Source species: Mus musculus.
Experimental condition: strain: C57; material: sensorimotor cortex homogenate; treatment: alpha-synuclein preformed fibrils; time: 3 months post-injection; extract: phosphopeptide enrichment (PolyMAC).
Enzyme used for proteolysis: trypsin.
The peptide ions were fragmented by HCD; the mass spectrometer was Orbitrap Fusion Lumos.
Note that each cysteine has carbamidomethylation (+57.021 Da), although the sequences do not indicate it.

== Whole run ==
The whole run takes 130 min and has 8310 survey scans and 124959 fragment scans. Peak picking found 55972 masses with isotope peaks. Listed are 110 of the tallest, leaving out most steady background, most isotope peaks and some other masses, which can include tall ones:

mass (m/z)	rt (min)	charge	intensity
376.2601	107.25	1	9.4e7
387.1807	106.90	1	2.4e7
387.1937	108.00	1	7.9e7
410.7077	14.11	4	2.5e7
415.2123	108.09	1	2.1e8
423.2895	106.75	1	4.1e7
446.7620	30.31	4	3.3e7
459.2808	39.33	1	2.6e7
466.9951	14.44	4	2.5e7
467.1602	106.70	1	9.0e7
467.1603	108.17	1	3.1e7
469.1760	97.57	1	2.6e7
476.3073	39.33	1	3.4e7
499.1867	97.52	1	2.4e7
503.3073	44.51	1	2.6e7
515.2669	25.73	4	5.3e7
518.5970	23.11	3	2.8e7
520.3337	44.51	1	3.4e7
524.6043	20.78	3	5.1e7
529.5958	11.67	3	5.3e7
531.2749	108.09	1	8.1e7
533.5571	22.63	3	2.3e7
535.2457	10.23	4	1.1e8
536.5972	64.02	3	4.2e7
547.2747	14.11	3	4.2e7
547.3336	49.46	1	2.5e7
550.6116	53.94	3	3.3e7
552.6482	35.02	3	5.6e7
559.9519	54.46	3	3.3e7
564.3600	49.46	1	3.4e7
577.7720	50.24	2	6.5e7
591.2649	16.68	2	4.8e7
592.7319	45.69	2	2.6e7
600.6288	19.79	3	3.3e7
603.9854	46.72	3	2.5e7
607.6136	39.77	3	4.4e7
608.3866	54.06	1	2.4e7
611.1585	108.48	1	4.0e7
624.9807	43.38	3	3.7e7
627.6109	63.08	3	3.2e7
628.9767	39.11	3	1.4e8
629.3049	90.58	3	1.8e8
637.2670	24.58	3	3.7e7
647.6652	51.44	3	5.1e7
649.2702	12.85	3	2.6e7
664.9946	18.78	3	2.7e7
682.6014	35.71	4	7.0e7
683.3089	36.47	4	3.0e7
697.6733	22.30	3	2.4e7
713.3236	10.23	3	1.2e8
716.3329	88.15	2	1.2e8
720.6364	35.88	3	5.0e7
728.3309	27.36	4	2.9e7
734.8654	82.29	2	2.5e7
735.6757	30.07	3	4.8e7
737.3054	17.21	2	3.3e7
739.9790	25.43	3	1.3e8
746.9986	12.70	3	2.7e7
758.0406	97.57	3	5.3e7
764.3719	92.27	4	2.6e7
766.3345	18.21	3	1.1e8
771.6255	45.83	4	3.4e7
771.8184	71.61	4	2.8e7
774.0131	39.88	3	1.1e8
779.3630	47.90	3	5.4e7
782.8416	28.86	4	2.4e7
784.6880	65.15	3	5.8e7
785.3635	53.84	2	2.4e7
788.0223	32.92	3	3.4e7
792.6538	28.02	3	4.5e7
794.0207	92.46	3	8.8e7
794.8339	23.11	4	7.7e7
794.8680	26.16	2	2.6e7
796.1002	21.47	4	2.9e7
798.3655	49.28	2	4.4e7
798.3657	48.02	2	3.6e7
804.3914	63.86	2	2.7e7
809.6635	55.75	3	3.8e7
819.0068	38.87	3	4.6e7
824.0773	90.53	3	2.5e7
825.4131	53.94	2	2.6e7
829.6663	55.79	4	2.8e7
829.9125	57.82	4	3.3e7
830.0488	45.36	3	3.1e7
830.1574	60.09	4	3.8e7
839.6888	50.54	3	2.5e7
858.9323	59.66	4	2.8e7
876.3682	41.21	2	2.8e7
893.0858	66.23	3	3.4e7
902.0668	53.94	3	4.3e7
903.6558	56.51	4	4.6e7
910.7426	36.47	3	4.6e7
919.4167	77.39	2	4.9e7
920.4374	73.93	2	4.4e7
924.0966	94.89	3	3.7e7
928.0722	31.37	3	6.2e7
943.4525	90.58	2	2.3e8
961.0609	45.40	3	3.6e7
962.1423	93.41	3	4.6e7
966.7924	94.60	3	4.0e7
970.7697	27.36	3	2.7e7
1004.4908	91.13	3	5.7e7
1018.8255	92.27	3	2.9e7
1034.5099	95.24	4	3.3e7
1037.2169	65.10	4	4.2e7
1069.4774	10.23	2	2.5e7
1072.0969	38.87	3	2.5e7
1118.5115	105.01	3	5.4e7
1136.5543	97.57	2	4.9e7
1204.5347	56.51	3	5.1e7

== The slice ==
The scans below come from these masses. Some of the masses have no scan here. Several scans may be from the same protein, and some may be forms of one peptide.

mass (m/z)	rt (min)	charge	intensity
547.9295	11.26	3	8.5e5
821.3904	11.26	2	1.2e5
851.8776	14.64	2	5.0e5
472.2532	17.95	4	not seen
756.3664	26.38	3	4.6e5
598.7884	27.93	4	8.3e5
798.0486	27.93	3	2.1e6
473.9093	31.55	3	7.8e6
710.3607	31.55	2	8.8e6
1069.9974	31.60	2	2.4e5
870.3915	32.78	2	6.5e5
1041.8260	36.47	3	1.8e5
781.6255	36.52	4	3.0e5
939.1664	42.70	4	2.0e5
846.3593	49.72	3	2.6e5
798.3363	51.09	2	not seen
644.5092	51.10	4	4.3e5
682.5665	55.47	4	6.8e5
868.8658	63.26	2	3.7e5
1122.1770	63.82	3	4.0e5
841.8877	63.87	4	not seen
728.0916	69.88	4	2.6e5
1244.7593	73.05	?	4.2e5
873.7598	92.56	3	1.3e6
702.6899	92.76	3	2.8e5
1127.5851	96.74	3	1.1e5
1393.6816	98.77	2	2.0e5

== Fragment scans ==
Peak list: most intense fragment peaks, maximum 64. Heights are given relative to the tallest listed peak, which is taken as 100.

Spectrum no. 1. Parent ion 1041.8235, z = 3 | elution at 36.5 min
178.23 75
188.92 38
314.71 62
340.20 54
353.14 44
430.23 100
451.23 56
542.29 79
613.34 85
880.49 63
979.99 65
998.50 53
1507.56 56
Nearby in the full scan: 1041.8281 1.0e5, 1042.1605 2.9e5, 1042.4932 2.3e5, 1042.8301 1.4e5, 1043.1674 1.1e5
First choice: KAEAAAAPAVAPGPAQPGHVS[+79.9663]PTPATTS[+79.9663]PGEK
Reliability: less likely, 25%
Next best: KAEAAAAPAVAPGPAQPGHVSPT[+79.9663]PATTS[+79.9663]PGEK (less likely, 10%); KAEAAAAPAVAPGPAQPGHVS[+79.9663]PT[+79.9663]PATTSPGEK (less likely, 5%)
The fragments leave the site open.
Protein: Numb-like protein (Numbl, O08919), if the peptide is right
Annotation (top candidate): 430.23 (y4), 451.23 (int PGPAQ), 542.29 (b6), 613.34 (b7), 880.49 (b10), 979.99 (b21^2+)

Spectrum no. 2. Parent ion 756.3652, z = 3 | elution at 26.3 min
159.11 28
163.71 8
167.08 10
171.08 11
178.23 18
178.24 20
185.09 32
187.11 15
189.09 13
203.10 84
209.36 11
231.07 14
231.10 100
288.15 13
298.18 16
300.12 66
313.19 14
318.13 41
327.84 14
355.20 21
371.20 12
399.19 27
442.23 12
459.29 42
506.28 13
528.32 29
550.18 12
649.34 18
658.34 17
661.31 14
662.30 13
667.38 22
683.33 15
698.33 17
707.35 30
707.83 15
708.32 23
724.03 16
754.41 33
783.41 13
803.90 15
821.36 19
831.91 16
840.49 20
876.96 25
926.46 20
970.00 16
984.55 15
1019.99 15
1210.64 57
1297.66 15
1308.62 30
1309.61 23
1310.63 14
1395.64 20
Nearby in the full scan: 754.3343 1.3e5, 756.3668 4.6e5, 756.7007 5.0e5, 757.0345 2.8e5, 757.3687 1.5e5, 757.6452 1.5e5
First choice: TESVTSGPLSPEGSPSKS[+79.9663]PSKK
Reliability: highly likely, 95%
Next best: none close
Protein: Beta-adducin (Add2, Q9QYB8)
Annotation: 159.11 (int SV-28), 171.08 (int TS-18), 185.09 (int SP), 187.11 (int SV), 189.09 (int TS), 203.10 (a2), 231.10 (b2), 288.15 (int SVT), 298.18 (int PLS), 300.12 (b3-18), 313.19 (int PSK), 318.13 (b3), 355.20 (int SGPL), 399.19 (b4-18), 459.29 (y4), 528.32 (y5-98), 649.34 (y13-98^2+), 662.30 (b7), 698.33 (y13^2+), 754.41 (y15-98^2+), 831.91 (y16^2+), 840.49 (y8-98), 876.96 (y18-98^2+), 970.00 (y20-98^2+), 984.55 (y10-98), 1210.64 (y12-98), 1308.62 (y12), 1395.64 (y13)

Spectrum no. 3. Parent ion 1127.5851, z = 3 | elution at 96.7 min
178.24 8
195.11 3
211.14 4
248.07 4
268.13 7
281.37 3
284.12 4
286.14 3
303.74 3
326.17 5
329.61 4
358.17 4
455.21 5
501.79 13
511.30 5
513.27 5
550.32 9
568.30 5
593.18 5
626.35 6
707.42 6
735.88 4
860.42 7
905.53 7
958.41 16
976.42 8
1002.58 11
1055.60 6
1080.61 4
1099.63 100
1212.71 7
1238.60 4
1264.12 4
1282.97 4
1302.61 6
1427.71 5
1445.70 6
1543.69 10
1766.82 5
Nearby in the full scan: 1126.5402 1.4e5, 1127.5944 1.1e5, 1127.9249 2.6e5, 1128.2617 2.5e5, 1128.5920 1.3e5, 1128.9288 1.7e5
First choice: HGLS[+79.9663]SVDSLPLDELPSTVQLLPPPTPVPAPAR
Reliability: about even, 40%
Next best: HGLSS[+79.9663]VDSLPLDELPSTVQLLPPPTPVPAPAR (about even, 40%); HGLSSVDS[+79.9663]LPLDELPSTVQLLPPPTPVPAPAR (less likely, 5%)
The fragments leave the site open.
Protein: Proline-rich transmembrane protein 3 (Prrt3, Q6PE13)
Annotation (top candidate): 211.14 (int LP), 268.13 (int PST-18), 286.14 (int PST), 326.17 (int PLD), 455.21 (int PLDE), 501.79 (y10^2+), 511.30 (y5), 513.27 (int PSTVQ), 550.32 (y11^2+), 568.30 (int PLDEL), 626.35 (int PSTVQL), 707.42 (y7), 905.53 (y9), 958.41 (b9-18), 976.42 (b9), 1002.58 (y10), 1099.63 (y11), 1212.71 (y12)

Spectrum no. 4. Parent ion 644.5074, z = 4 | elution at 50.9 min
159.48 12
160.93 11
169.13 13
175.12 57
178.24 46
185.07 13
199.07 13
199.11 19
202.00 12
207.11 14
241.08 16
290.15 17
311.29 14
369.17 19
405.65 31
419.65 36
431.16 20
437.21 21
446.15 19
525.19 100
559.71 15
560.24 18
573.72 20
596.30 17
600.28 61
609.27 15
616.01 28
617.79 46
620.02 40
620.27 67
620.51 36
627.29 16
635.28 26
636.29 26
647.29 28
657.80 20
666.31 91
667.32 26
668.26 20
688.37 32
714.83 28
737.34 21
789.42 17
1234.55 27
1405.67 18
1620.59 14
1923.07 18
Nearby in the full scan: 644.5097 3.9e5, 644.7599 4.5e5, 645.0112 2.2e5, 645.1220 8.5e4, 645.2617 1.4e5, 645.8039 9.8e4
First choice: S[+79.9663]EDTVPEAAS[+79.9663]PPPSQGQHYFDR
Reliability: more likely than not, 70%
Next best: S[+79.9663]EDT[+79.9663]VPEAASPPPSQGQHYFDR (less likely, 15%); SEDT[+79.9663]VPEAAS[+79.9663]PPPSQGQHYFDR (less likely, 5%)
The fragments leave the site open.
Protein: Beta-adducin (Add2, Q9QYB8)
Annotation (top candidate): 175.12 (y1), 199.07 (b2-98), 290.15 (y2), 369.17 (y5^2+), 437.21 (y3), 560.24 (y9-18^2+), 600.28 (y4), 609.27 (y10-17^2+), 617.79 (y10^2+), 620.02 (parent-98^4+), 620.27 (parent-98^4+ isotope), 620.51 (parent-98^4+ 2nd isotope), 657.80 (y11-17^2+), 666.31 (y11^2+), 714.83 (y12^2+), 737.34 (y5), 1234.55 (y10)

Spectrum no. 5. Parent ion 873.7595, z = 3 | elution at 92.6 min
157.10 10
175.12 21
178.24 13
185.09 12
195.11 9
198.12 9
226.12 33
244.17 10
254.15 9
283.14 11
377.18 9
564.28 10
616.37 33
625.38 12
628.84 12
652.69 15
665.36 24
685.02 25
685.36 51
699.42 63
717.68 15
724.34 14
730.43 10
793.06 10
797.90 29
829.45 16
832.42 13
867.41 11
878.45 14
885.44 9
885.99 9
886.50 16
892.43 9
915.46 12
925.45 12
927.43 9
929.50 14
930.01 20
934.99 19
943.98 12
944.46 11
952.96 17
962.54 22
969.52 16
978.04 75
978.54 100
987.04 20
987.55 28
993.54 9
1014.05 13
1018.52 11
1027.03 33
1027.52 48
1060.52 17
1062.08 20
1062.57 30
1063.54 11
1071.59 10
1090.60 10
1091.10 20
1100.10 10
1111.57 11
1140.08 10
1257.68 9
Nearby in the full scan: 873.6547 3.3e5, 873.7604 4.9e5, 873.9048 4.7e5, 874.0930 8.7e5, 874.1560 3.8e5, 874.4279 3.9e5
First choice: GSVGPAPSLS[+79.9663]ELDLRPPS[+79.9663]PINLSR
Reliability: highly likely, 90%
Next best: none close
Protein: Proline-rich transmembrane protein 3 (Prrt3, Q6PE13)
Annotation: 175.12 (y1), 226.12 (b3-18), 283.14 (b4-18), 616.37 (y11-98^2+), 665.36 (y11^2+), 699.42 (y6), 730.43 (y13-98^2+), 878.45 (y15-98^2+), 927.43 (y15^2+), 934.99 (y16-98^2+), 962.54 (y9-98), 1027.03 (y18-98^2+), 1027.52 (y18-98^2+ isotope), 1060.52 (y9)

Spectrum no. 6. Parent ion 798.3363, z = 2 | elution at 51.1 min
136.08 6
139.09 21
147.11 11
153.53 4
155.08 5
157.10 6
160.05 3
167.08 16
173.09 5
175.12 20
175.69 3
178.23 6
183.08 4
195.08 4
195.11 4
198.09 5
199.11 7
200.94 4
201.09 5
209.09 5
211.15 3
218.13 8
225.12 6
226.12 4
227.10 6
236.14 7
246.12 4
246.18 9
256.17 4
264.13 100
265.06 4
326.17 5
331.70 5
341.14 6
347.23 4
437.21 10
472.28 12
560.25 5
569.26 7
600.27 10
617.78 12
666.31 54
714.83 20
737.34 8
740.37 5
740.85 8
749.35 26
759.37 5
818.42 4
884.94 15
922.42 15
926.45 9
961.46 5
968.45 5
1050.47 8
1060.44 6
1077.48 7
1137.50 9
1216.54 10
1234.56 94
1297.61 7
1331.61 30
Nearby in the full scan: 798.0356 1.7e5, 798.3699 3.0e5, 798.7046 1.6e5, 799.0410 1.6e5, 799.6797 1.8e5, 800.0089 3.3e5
First choice: S[+79.9663]PPPSQGQHYFDR
Reliability: almost certain, 99%
Next best: none close
Protein: Beta-adducin (Add2, Q9QYB8)
Annotation: 136.08 (imm Y), 167.08 (b2-98), 175.12 (y1), 195.11 (int PP), 264.13 (b3-98), 265.06 (b2), 437.21 (y3), 560.25 (y9-18^2+), 569.26 (y9^2+), 600.27 (y4), 617.78 (y10^2+), 666.31 (y11^2+), 714.83 (y12^2+), 737.34 (y5), 749.35 (parent-98^2+), 922.42 (y7), 1050.47 (y8), 1137.50 (y9), 1216.54 (y10-18), 1234.56 (y10), 1331.61 (y11)

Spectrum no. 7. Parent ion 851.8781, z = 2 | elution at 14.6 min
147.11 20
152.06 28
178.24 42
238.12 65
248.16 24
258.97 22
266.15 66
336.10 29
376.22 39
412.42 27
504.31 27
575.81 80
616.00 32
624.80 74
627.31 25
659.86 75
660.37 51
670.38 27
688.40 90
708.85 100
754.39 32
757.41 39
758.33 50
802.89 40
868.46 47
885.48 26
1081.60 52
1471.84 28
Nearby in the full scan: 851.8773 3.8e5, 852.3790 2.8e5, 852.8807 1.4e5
First choice: STPAS[+79.9663]PVQS[+79.9663]PSKAGTK
Reliability: almost certain, 98%
Next best: none close
Protein: Beta-adducin (Add2, Q9QYB8)
Annotation: 147.11 (y1), 248.16 (y2), 336.10 (int PAS[+79.9663]), 376.22 (y4), 504.31 (y5), 624.80 (y12-98^2+), 670.38 (y7-18), 688.40 (y7), 708.85 (y14-98^2+), 757.41 (y8-98), 802.89 (parent-98^2+), 885.48 (y9-98), 1081.60 (y11-98)

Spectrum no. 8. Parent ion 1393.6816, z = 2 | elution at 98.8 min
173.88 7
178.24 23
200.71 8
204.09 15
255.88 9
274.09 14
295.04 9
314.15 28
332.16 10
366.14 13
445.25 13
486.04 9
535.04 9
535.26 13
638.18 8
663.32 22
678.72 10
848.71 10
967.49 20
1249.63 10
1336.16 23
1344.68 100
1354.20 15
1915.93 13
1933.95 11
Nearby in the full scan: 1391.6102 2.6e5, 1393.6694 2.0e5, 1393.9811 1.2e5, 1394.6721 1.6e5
First choice: VTMILQS[+79.9663]PSFREELEGLIQEQMK
Reliability: about even, 60%
Next best: none close
Protein: Beta-adducin (Add2, Q9QYB8), if the peptide is right
Annotation: 314.15 (b3-18), 332.16 (b3), 445.25 (b4), 535.26 (y4), 663.32 (y5), 967.49 (y16^2+), 1344.68 (parent-98^2+), 1915.93 (y16-18), 1933.95 (y16)

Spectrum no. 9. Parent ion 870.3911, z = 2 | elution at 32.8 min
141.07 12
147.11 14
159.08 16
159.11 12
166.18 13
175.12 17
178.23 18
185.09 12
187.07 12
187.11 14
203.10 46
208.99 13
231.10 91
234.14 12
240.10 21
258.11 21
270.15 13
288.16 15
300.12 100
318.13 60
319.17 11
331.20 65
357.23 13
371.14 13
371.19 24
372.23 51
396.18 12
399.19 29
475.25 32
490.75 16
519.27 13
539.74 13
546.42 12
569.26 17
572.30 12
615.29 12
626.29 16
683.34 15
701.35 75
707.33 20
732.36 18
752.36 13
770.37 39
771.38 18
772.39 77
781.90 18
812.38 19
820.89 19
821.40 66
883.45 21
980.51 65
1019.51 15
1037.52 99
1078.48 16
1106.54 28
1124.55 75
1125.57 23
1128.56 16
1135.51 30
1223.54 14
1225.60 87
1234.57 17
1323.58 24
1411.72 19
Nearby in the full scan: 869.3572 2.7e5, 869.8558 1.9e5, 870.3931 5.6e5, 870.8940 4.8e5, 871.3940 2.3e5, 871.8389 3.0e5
First choice: TESVTSGPLS[+79.9663]PEGSPSK
Reliability: almost certain, 99%
Next best: none close
Protein: Beta-adducin (Add2, Q9QYB8)
Annotation: 147.11 (y1), 159.08 (int EG-28), 159.11 (int SV-28), 185.09 (int SP), 187.07 (int EG), 187.11 (int SV), 203.10 (a2), 231.10 (b2), 234.14 (y2), 270.15 (int SVT-18), 288.16 (int SVT), 300.12 (b3-18), 318.13 (b3), 331.20 (y3), 399.19 (b4-18), 475.25 (y5), 490.75 (y10-98^2+), 519.27 (y11-98^2+), 539.74 (y10^2+), 683.34 (y7-18), 701.35 (y7), 770.37 (y8-98), 821.40 (parent-98^2+), 883.45 (y9-98), 980.51 (y10-98), 1037.52 (y11-98), 1078.48 (y10), 1124.55 (y12-98), 1135.51 (y11), 1225.60 (y13-98), 1323.58 (y13), 1411.72 (y15-98)

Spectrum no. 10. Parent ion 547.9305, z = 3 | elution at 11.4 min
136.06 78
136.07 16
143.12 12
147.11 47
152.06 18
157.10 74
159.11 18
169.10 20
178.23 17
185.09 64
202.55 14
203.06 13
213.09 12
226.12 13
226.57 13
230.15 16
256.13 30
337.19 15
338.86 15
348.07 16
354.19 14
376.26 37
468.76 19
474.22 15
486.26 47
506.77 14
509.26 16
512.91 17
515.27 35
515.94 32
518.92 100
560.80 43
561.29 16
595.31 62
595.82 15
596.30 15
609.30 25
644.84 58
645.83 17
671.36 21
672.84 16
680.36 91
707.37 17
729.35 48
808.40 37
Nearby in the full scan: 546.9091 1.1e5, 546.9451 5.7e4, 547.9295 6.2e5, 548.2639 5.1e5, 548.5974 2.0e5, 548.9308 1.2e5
First choice: SPAVS[+79.9663]PSKTSEDTKK
Reliability: almost certain, 99%
Next best: none close
Protein: Beta-adducin (Add2, Q9QYB8)
Annotation: 147.11 (y1), 157.10 (a2), 169.10 (int PA), 185.09 (b2), 230.15 (int KT), 256.13 (b3), 337.19 (b4-18), 354.19 (y6^2+), 376.26 (y3), 468.76 (y8^2+), 474.22 (int EDTK), 515.27 (parent-98^3+), 518.92 (y14^3+), 560.80 (y10^2+), 595.31 (y11-98^2+), 644.84 (y12-98^2+), 680.36 (y13-98^2+), 729.35 (y13^2+), 808.40 (y7)

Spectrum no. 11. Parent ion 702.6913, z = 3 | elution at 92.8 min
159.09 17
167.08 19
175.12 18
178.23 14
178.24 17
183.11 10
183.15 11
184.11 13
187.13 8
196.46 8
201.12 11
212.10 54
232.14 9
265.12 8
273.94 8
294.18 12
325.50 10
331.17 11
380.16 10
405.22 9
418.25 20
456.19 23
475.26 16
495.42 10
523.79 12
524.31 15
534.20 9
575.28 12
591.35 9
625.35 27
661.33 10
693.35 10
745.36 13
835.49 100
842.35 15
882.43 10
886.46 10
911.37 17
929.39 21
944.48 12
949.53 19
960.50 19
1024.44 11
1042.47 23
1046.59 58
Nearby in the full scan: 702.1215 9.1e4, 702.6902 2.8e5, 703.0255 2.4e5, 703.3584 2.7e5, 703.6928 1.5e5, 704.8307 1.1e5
First choice: TPAPS[+79.9663]PQTSLPNPITYLTK
Reliability: about even, 50%
Next best: T[+79.9663]PAPSPQTSLPNPITYLTK (about even, 40%)
The fragments leave the site open.
Protein: NADH dehydrogenase [ubiquinone] 1 beta subcomplex subunit 10 (Ndufb10, Q9DCS9)
Annotation (top candidate): 183.11 (int SL-18), 184.11 (int PN-28), 201.12 (int SL), 212.10 (int PN), 418.25 (y7^2+), 475.26 (int PITY), 524.31 (y4), 625.35 (y5), 661.33 (b7-98), 835.49 (y7), 842.35 (b8-18), 949.53 (y8), 1046.59 (y9)

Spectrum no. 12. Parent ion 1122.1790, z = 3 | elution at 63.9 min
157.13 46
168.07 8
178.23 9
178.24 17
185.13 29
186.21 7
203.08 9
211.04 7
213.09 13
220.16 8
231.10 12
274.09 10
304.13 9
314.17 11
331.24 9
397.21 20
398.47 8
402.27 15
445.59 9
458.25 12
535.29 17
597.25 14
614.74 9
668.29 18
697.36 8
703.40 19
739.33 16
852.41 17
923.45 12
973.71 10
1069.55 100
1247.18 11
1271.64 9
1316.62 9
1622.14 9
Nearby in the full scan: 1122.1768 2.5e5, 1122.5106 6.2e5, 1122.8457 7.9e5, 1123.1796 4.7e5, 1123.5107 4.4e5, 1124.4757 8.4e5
First choice: ALETMAEQTTDVVHS[+79.9663]PSTDTTPGPDTEAALAK
Reliability: about even, 50%
Next best: ALETMAEQTTDVVHSPS[+79.9663]TDTTPGPDTEAALAK (less likely, 15%); ALETMAEQT[+79.9663]TDVVHSPSTDTTPGPDTEAALAK (less likely, 5%); ALETMAEQTT[+79.9663]DVVHSPSTDTTPGPDTEAALAK (less likely, 5%)
The fragments leave the site open.
Protein: Microtubule-associated protein 4 (Map4, P27546), if the peptide is right
Annotation (top candidate): 157.13 (a2), 185.13 (b2), 213.09 (int PD), 231.10 (int ET), 304.13 (int TMA), 314.17 (b3), 331.24 (y3), 397.21 (b4-18), 402.27 (y4), 458.25 (y9^2+), 535.29 (y11^2+), 597.25 (int PGPDTE), 703.40 (y7), 1069.55 (y11), 1271.64 (y13)

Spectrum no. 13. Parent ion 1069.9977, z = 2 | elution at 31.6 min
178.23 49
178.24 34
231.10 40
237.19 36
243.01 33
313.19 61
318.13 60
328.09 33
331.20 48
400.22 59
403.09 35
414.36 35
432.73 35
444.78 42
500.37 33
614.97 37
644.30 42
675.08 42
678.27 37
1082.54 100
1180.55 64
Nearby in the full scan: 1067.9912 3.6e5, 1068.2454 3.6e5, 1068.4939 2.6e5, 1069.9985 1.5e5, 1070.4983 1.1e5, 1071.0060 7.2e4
Relative to scan 2, the neutral mass is about 128.09 Da lighter. Recurring here: that scan's b2 and b3. Moved by the same mass: scan 2's y4 to 331.20 (y3 here).
First choice: TESVTSGPLSPEGSPSKS[+79.9663]PSK
Reliability: more likely than not, 80%
Next best: TESVTSGPLSPEGSPSKSPS[+79.9663]K (less likely, 10%)
The fragments leave the site open.
Protein: Beta-adducin (Add2, Q9QYB8)
Annotation (top candidate): 231.10 (b2), 313.19 (y3-18), 318.13 (b3), 331.20 (y3), 400.22 (y4-98), 1082.54 (y11-98)

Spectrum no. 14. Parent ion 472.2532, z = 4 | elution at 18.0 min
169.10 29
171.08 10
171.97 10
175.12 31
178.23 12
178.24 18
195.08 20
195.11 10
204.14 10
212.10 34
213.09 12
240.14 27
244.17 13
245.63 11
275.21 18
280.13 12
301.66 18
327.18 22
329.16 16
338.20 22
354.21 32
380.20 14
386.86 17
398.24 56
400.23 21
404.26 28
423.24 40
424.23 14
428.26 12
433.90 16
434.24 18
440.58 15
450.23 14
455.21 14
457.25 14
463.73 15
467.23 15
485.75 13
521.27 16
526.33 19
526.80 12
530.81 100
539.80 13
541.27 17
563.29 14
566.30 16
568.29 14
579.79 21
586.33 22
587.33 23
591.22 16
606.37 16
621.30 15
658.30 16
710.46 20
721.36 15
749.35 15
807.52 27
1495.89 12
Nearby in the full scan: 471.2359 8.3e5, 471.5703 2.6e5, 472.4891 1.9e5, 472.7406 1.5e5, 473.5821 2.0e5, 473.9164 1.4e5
First choice: RTS[+79.9663]PSKPSSAPALKPGPK
Reliability: more likely than not, 70%
Next best: RT[+79.9663]SPSKPSSAPALKPGPK (less likely, 10%)
The fragments leave the site open.
Protein: Microtubule-associated protein 4 (Map4, P27546)
Annotation (top candidate): 244.17 (y2), 327.18 (b3-98), 398.24 (y4), 404.26 (y8^2+), 424.23 (b4-98), 526.33 (y5), 526.80 (y11^2+), 591.22 (b5-18), 710.46 (y7), 807.52 (y8)

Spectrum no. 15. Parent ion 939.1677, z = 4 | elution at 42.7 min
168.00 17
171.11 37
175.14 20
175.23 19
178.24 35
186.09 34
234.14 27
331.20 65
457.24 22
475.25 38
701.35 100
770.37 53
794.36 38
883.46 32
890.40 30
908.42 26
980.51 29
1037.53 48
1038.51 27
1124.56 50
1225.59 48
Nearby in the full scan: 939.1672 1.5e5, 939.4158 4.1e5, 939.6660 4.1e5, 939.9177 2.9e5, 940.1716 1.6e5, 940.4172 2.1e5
Against scan 9, the neutral mass is about 2013.87 Da heavier. Shared peaks include that scan's y2, y3, y5 and y7.
First choice: GLGQM[+15.9949]TTNADTDGDSYKDKTESVTSGPLS[+79.9663]PEGSPSK
Reliability: highly likely, 90%
Next best: none close
Protein: Beta-adducin (Add2, Q9QYB8)
Annotation: 171.11 (b2), 186.09 (int GQ), 234.14 (y2), 331.20 (y3), 457.24 (y5-18), 475.25 (y5), 701.35 (y7), 770.37 (y8-98), 883.46 (y9-98), 890.40 (b9), 980.51 (y10-98), 1037.53 (y11-98), 1124.56 (y12-98)

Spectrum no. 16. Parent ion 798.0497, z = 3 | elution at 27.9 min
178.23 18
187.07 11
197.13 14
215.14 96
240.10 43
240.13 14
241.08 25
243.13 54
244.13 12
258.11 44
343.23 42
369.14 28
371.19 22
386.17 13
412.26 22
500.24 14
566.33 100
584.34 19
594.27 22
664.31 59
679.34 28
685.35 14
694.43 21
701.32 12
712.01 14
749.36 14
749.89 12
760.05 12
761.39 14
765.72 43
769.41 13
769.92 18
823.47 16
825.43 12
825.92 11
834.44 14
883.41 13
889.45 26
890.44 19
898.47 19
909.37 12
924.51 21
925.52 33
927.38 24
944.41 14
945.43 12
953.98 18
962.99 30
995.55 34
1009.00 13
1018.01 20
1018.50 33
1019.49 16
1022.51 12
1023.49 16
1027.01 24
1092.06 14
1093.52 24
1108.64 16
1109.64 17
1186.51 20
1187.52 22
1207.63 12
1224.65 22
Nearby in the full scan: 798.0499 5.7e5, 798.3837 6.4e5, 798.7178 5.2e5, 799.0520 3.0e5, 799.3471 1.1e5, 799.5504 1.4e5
First choice: LEQEQEGEKDIATEKPGS[+79.9663]PVK
Reliability: almost certain, 99%
Next best: none close
Protein: Beta-adducin (Add2, Q9QYB8)
Annotation: 215.14 (a2), 243.13 (b2), 343.23 (y3), 371.19 (b3), 386.17 (int QEQ), 412.26 (y4-98), 500.24 (b4), 566.33 (y6-98), 664.31 (y6), 694.43 (y7-98), 769.41 (y15-98^2+), 769.92 (y15-98^2+ isotope), 823.47 (y8-98), 924.51 (y9-98), 995.55 (y10-98), 1022.51 (y9), 1093.52 (y10), 1108.64 (y11-98), 1109.64 (y11-98 isotope), 1186.51 (b10), 1187.52 (b10 isotope)

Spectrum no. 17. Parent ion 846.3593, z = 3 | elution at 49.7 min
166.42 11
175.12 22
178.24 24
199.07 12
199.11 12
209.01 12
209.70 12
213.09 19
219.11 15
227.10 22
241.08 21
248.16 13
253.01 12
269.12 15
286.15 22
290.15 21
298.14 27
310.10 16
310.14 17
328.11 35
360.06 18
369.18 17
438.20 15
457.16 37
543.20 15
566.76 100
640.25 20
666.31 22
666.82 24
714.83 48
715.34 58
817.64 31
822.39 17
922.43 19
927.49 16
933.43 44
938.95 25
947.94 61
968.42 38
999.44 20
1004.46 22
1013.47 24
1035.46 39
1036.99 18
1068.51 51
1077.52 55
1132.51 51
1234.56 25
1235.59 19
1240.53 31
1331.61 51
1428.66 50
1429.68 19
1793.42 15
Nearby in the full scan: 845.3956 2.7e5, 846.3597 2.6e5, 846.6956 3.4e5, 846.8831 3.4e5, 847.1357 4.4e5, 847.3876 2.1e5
Compared with scan 6, this peptide measures about 941.40 Da heavier. Shared peaks include that scan's y1, y10, y11, y11^2+ and y12^2+.
First choice: [+42.0106]-SEDTVPEAAS[+79.9663]PPPSQGQHYFDR
Reliability: more likely than not, 80%
Next best: none close
Protein: Beta-adducin (Add2, Q9QYB8), if the peptide is right
Annotation: 175.12 (y1), 219.11 (y3^2+), 241.08 (b2-18), 290.15 (y2), 298.14 (int PEA), 369.18 (int PEAA), 457.16 (b4-18), 666.31 (y11^2+), 714.83 (y12^2+), 715.34 (y12^2+ isotope), 933.43 (y17-98^2+), 1234.56 (y10), 1331.61 (y11), 1428.66 (y12)

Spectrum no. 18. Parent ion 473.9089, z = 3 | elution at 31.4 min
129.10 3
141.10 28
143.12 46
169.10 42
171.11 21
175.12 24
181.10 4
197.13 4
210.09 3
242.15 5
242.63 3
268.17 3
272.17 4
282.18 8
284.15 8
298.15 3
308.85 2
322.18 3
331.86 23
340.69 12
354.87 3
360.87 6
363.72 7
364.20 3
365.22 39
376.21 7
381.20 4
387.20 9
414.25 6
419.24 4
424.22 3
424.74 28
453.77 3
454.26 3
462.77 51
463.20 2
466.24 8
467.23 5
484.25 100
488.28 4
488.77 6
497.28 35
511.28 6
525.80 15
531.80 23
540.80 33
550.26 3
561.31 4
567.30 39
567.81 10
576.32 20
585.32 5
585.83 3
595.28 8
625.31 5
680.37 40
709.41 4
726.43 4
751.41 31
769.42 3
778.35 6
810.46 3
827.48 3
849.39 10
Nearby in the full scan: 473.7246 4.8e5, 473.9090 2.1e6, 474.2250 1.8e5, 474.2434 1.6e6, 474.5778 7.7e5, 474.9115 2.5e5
First choice: GLASS[+79.9663]PTGGALRPR
Reliability: almost certain, 98%
Next best: none close
Protein: Proline-rich transmembrane protein 3 (Prrt3, Q6PE13)
Annotation: 143.12 (a2), 171.11 (b2), 175.12 (y1), 242.15 (b3), 272.17 (y2), 363.72 (y7^2+), 414.25 (y8^2+), 453.77 (y9-18^2+), 454.26 (y9-17^2+), 462.77 (y9^2+), 497.28 (y10-98^2+), 540.80 (y11-98^2+), 576.32 (y12-98^2+), 625.31 (y12^2+), 709.41 (y7-17), 726.43 (y7), 810.46 (y8-17), 827.48 (y8)

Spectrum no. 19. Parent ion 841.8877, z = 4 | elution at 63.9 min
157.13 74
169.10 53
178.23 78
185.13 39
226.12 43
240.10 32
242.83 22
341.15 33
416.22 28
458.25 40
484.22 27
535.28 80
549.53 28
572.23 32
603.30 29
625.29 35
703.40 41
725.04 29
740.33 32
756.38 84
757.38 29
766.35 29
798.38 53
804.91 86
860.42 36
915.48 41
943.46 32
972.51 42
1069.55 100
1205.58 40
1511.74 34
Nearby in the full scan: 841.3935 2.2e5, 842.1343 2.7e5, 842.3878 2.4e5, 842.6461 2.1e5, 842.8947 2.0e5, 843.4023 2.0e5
First choice: ALETMAEQTTDVVHS[+79.9663]PSTDTTPGPDTEAALAK
Reliability: less likely, 25%
Next best: ALET[+79.9663]MAEQTTDVVHSPSTDTTPGPDTEAALAK (less likely, 5%); ALETMAEQT[+79.9663]TDVVHSPSTDTTPGPDTEAALAK (less likely, 5%); ALETMAEQTT[+79.9663]DVVHSPSTDTTPGPDTEAALAK (less likely, 5%)
The fragments leave the site open.
Protein: Microtubule-associated protein 4 (Map4, P27546), if the peptide is right
Annotation (top candidate): 157.13 (a2), 185.13 (b2), 458.25 (y9^2+), 535.28 (y11^2+), 703.40 (y7), 798.38 (b15-98^2+), 915.48 (y9), 972.51 (y10), 1069.55 (y11)

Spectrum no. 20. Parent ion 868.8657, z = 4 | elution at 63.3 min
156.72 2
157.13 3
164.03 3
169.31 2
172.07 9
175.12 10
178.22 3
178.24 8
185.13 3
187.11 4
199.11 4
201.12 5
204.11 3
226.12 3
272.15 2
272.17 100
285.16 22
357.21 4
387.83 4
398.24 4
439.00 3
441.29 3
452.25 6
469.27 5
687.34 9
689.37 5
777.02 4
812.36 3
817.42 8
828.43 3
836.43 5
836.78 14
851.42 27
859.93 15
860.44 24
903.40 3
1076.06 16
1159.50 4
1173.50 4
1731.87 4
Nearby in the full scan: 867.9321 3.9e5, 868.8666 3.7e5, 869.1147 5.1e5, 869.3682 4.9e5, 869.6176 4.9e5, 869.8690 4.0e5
First choice: NGILAIEGTGSDVDDDMS[+79.9663]GDEKQDNESNVDPR
Reliability: less likely, 35%
Next best: NGILAIEGTGS[+79.9663]DVDDDMSGDEKQDNESNVDPR (less likely, 35%); NGILAIEGT[+79.9663]GSDVDDDMSGDEKQDNESNVDPR (less likely, 20%)
The fragments leave the site open.
Protein: Ubiquitin carboxyl-terminal hydrolase 9X (Usp9x, P70398)
Annotation (top candidate): 157.13 (int LA-28), 172.07 (b2), 175.12 (y1), 185.13 (int LA), 272.17 (y2), 285.16 (b3), 398.24 (b4), 452.25 (b5-17), 469.27 (b5), 687.34 (y6), 1173.50 (y10)

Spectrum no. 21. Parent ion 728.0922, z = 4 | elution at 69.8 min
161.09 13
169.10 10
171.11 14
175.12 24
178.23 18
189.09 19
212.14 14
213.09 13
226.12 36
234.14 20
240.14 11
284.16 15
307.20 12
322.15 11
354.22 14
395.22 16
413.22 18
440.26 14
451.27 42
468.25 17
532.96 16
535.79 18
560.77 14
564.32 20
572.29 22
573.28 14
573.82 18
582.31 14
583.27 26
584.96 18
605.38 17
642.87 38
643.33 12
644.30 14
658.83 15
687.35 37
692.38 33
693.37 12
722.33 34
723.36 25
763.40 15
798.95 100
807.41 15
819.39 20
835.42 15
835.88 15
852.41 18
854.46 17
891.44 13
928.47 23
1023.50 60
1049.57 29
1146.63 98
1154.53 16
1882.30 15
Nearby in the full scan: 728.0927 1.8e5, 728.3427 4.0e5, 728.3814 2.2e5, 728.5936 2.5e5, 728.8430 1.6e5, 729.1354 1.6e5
First choice: TSLPQHVMEPPVGAAAAGTSGS[+79.9663]SLDSFSK
Reliability: about even, 40%
Next best: TSLPQHVMEPPVGAAAAGTSGSS[+79.9663]LDSFSK (about even, 40%); TSLPQHVMEPPVGAAAAGTS[+79.9663]GSSLDSFSK (less likely, 5%)
The fragments leave the site open.
Protein: Proline-rich transmembrane protein 3 (Prrt3, Q6PE13)
Annotation (top candidate): 161.09 (a2), 189.09 (b2), 234.14 (y2), 284.16 (b3-18), 468.25 (y4), 560.77 (b10^2+), 583.27 (y5), 658.83 (b12^2+), 687.35 (b13^2+), 722.33 (int PQHVME), 763.40 (b7), 852.41 (y8-98), 1023.50 (b9), 1154.53 (y12-98)

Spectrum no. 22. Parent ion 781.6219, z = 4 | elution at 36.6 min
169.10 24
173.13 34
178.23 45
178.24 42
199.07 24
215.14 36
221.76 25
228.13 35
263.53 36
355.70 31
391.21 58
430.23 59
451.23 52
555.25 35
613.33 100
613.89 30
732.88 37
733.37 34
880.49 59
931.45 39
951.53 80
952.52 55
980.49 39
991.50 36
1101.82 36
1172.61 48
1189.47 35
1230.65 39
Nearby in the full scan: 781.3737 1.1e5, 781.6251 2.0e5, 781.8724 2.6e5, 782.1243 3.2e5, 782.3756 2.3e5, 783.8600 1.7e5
First choice: KAEAAAAPAVAPGPAQPGHVS[+79.9663]PTPATTS[+79.9663]PGEK
Reliability: less likely, 15%
Next best: KAEAAAAPAVAPGPAQPGHVSPT[+79.9663]PATTS[+79.9663]PGEK (less likely, 15%); KAEAAAAPAVAPGPAQPGHVS[+79.9663]PT[+79.9663]PATTSPGEK (less likely, 10%)
The fragments leave the site open.
Protein: Numb-like protein (Numbl, O08919), if the peptide is right
Annotation (top candidate): 355.70 (b8^2+), 391.21 (b9^2+), 430.23 (y4), 451.23 (int PGPAQ), 613.33 (b7), 880.49 (b10), 951.53 (b11)

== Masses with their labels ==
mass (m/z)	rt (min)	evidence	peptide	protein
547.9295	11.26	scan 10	SPAVS[+79.9663]PSKTSEDTKK	Add2
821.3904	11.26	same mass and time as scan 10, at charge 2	SPAVS[+79.9663]PSKTSEDTKK	Add2
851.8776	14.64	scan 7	STPAS[+79.9663]PVQS[+79.9663]PSKAGTK	Add2
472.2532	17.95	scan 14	RTS[+79.9663]PSKPSSAPALKPGPK (site uncertain)	Map4
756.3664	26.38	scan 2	TESVTSGPLSPEGSPSKS[+79.9663]PSKK	Add2
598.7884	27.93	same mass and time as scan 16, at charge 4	LEQEQEGEKDIATEKPGS[+79.9663]PVK	Add2
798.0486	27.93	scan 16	LEQEQEGEKDIATEKPGS[+79.9663]PVK	Add2
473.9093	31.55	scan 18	GLASS[+79.9663]PTGGALRPR	Prrt3
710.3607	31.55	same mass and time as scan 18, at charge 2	GLASS[+79.9663]PTGGALRPR	Prrt3
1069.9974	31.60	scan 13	TESVTSGPLSPEGSPSKS[+79.9663]PSK (site uncertain)	Add2
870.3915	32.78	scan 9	TESVTSGPLS[+79.9663]PEGSPSK	Add2
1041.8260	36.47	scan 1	KAEAAAAPAVAPGPAQPGHVS[+79.9663]PTPATTS[+79.9663]PGEK (only a guess)	Numbl, if the peptide is right
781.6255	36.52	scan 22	KAEAAAAPAVAPGPAQPGHVS[+79.9663]PTPATTS[+79.9663]PGEK (only a guess)	Numbl, if the peptide is right
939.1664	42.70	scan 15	GLGQM[+15.9949]TTNADTDGDSYKDKTESVTSGPLS[+79.9663]PEGSPSK	Add2
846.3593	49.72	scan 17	[+42.0106]-SEDTVPEAAS[+79.9663]PPPSQGQHYFDR (uncertain)	Add2, if the peptide is right
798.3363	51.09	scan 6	S[+79.9663]PPPSQGQHYFDR	Add2
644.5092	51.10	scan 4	S[+79.9663]EDTVPEAAS[+79.9663]PPPSQGQHYFDR (site uncertain)	Add2
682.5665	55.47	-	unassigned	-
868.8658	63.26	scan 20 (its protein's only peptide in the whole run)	NGILAIEGTGSDVDDDMS[+79.9663]GDEKQDNESNVDPR (site uncertain)	Usp9x (rests on one peptide)
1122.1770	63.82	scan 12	ALETMAEQTTDVVHS[+79.9663]PSTDTTPGPDTEAALAK (uncertain)	Map4, if the peptide is right
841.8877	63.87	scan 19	ALETMAEQTTDVVHS[+79.9663]PSTDTTPGPDTEAALAK (only a guess)	Map4, if the peptide is right
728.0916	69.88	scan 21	TSLPQHVMEPPVGAAAAGTSGS[+79.9663]SLDSFSK (site uncertain)	Prrt3
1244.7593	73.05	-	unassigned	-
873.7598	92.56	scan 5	GSVGPAPSLS[+79.9663]ELDLRPPS[+79.9663]PINLSR	Prrt3
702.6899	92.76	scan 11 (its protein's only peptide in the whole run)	TPAPS[+79.9663]PQTSLPNPITYLTK (site uncertain)	Ndufb10 (rests on one peptide)
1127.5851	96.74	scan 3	HGLS[+79.9663]SVDSLPLDELPSTVQLLPPPTPVPAPAR (site uncertain)	Prrt3
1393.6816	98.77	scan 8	VTMILQS[+79.9663]PSFREELEGLIQEQMK (uncertain)	Add2, if the peptide is right

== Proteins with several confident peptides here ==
- Scans 2, 4, 6, 7, 9, 10, 13, 15 and 16: 9 peptides of Beta-adducin (Add2, Q9QYB8). These scans cover residues 2-23, 577-628 and 664-704 of its 725 residues. Scans 8 and 17 may belong here too.
- Scans 3, 5, 18 and 21: 4 peptides of Proline-rich transmembrane protein 3 (Prrt3, Q6PE13). These scans cover residues 782-805, 829-842, 873-901 and 913-944 of its 971 residues.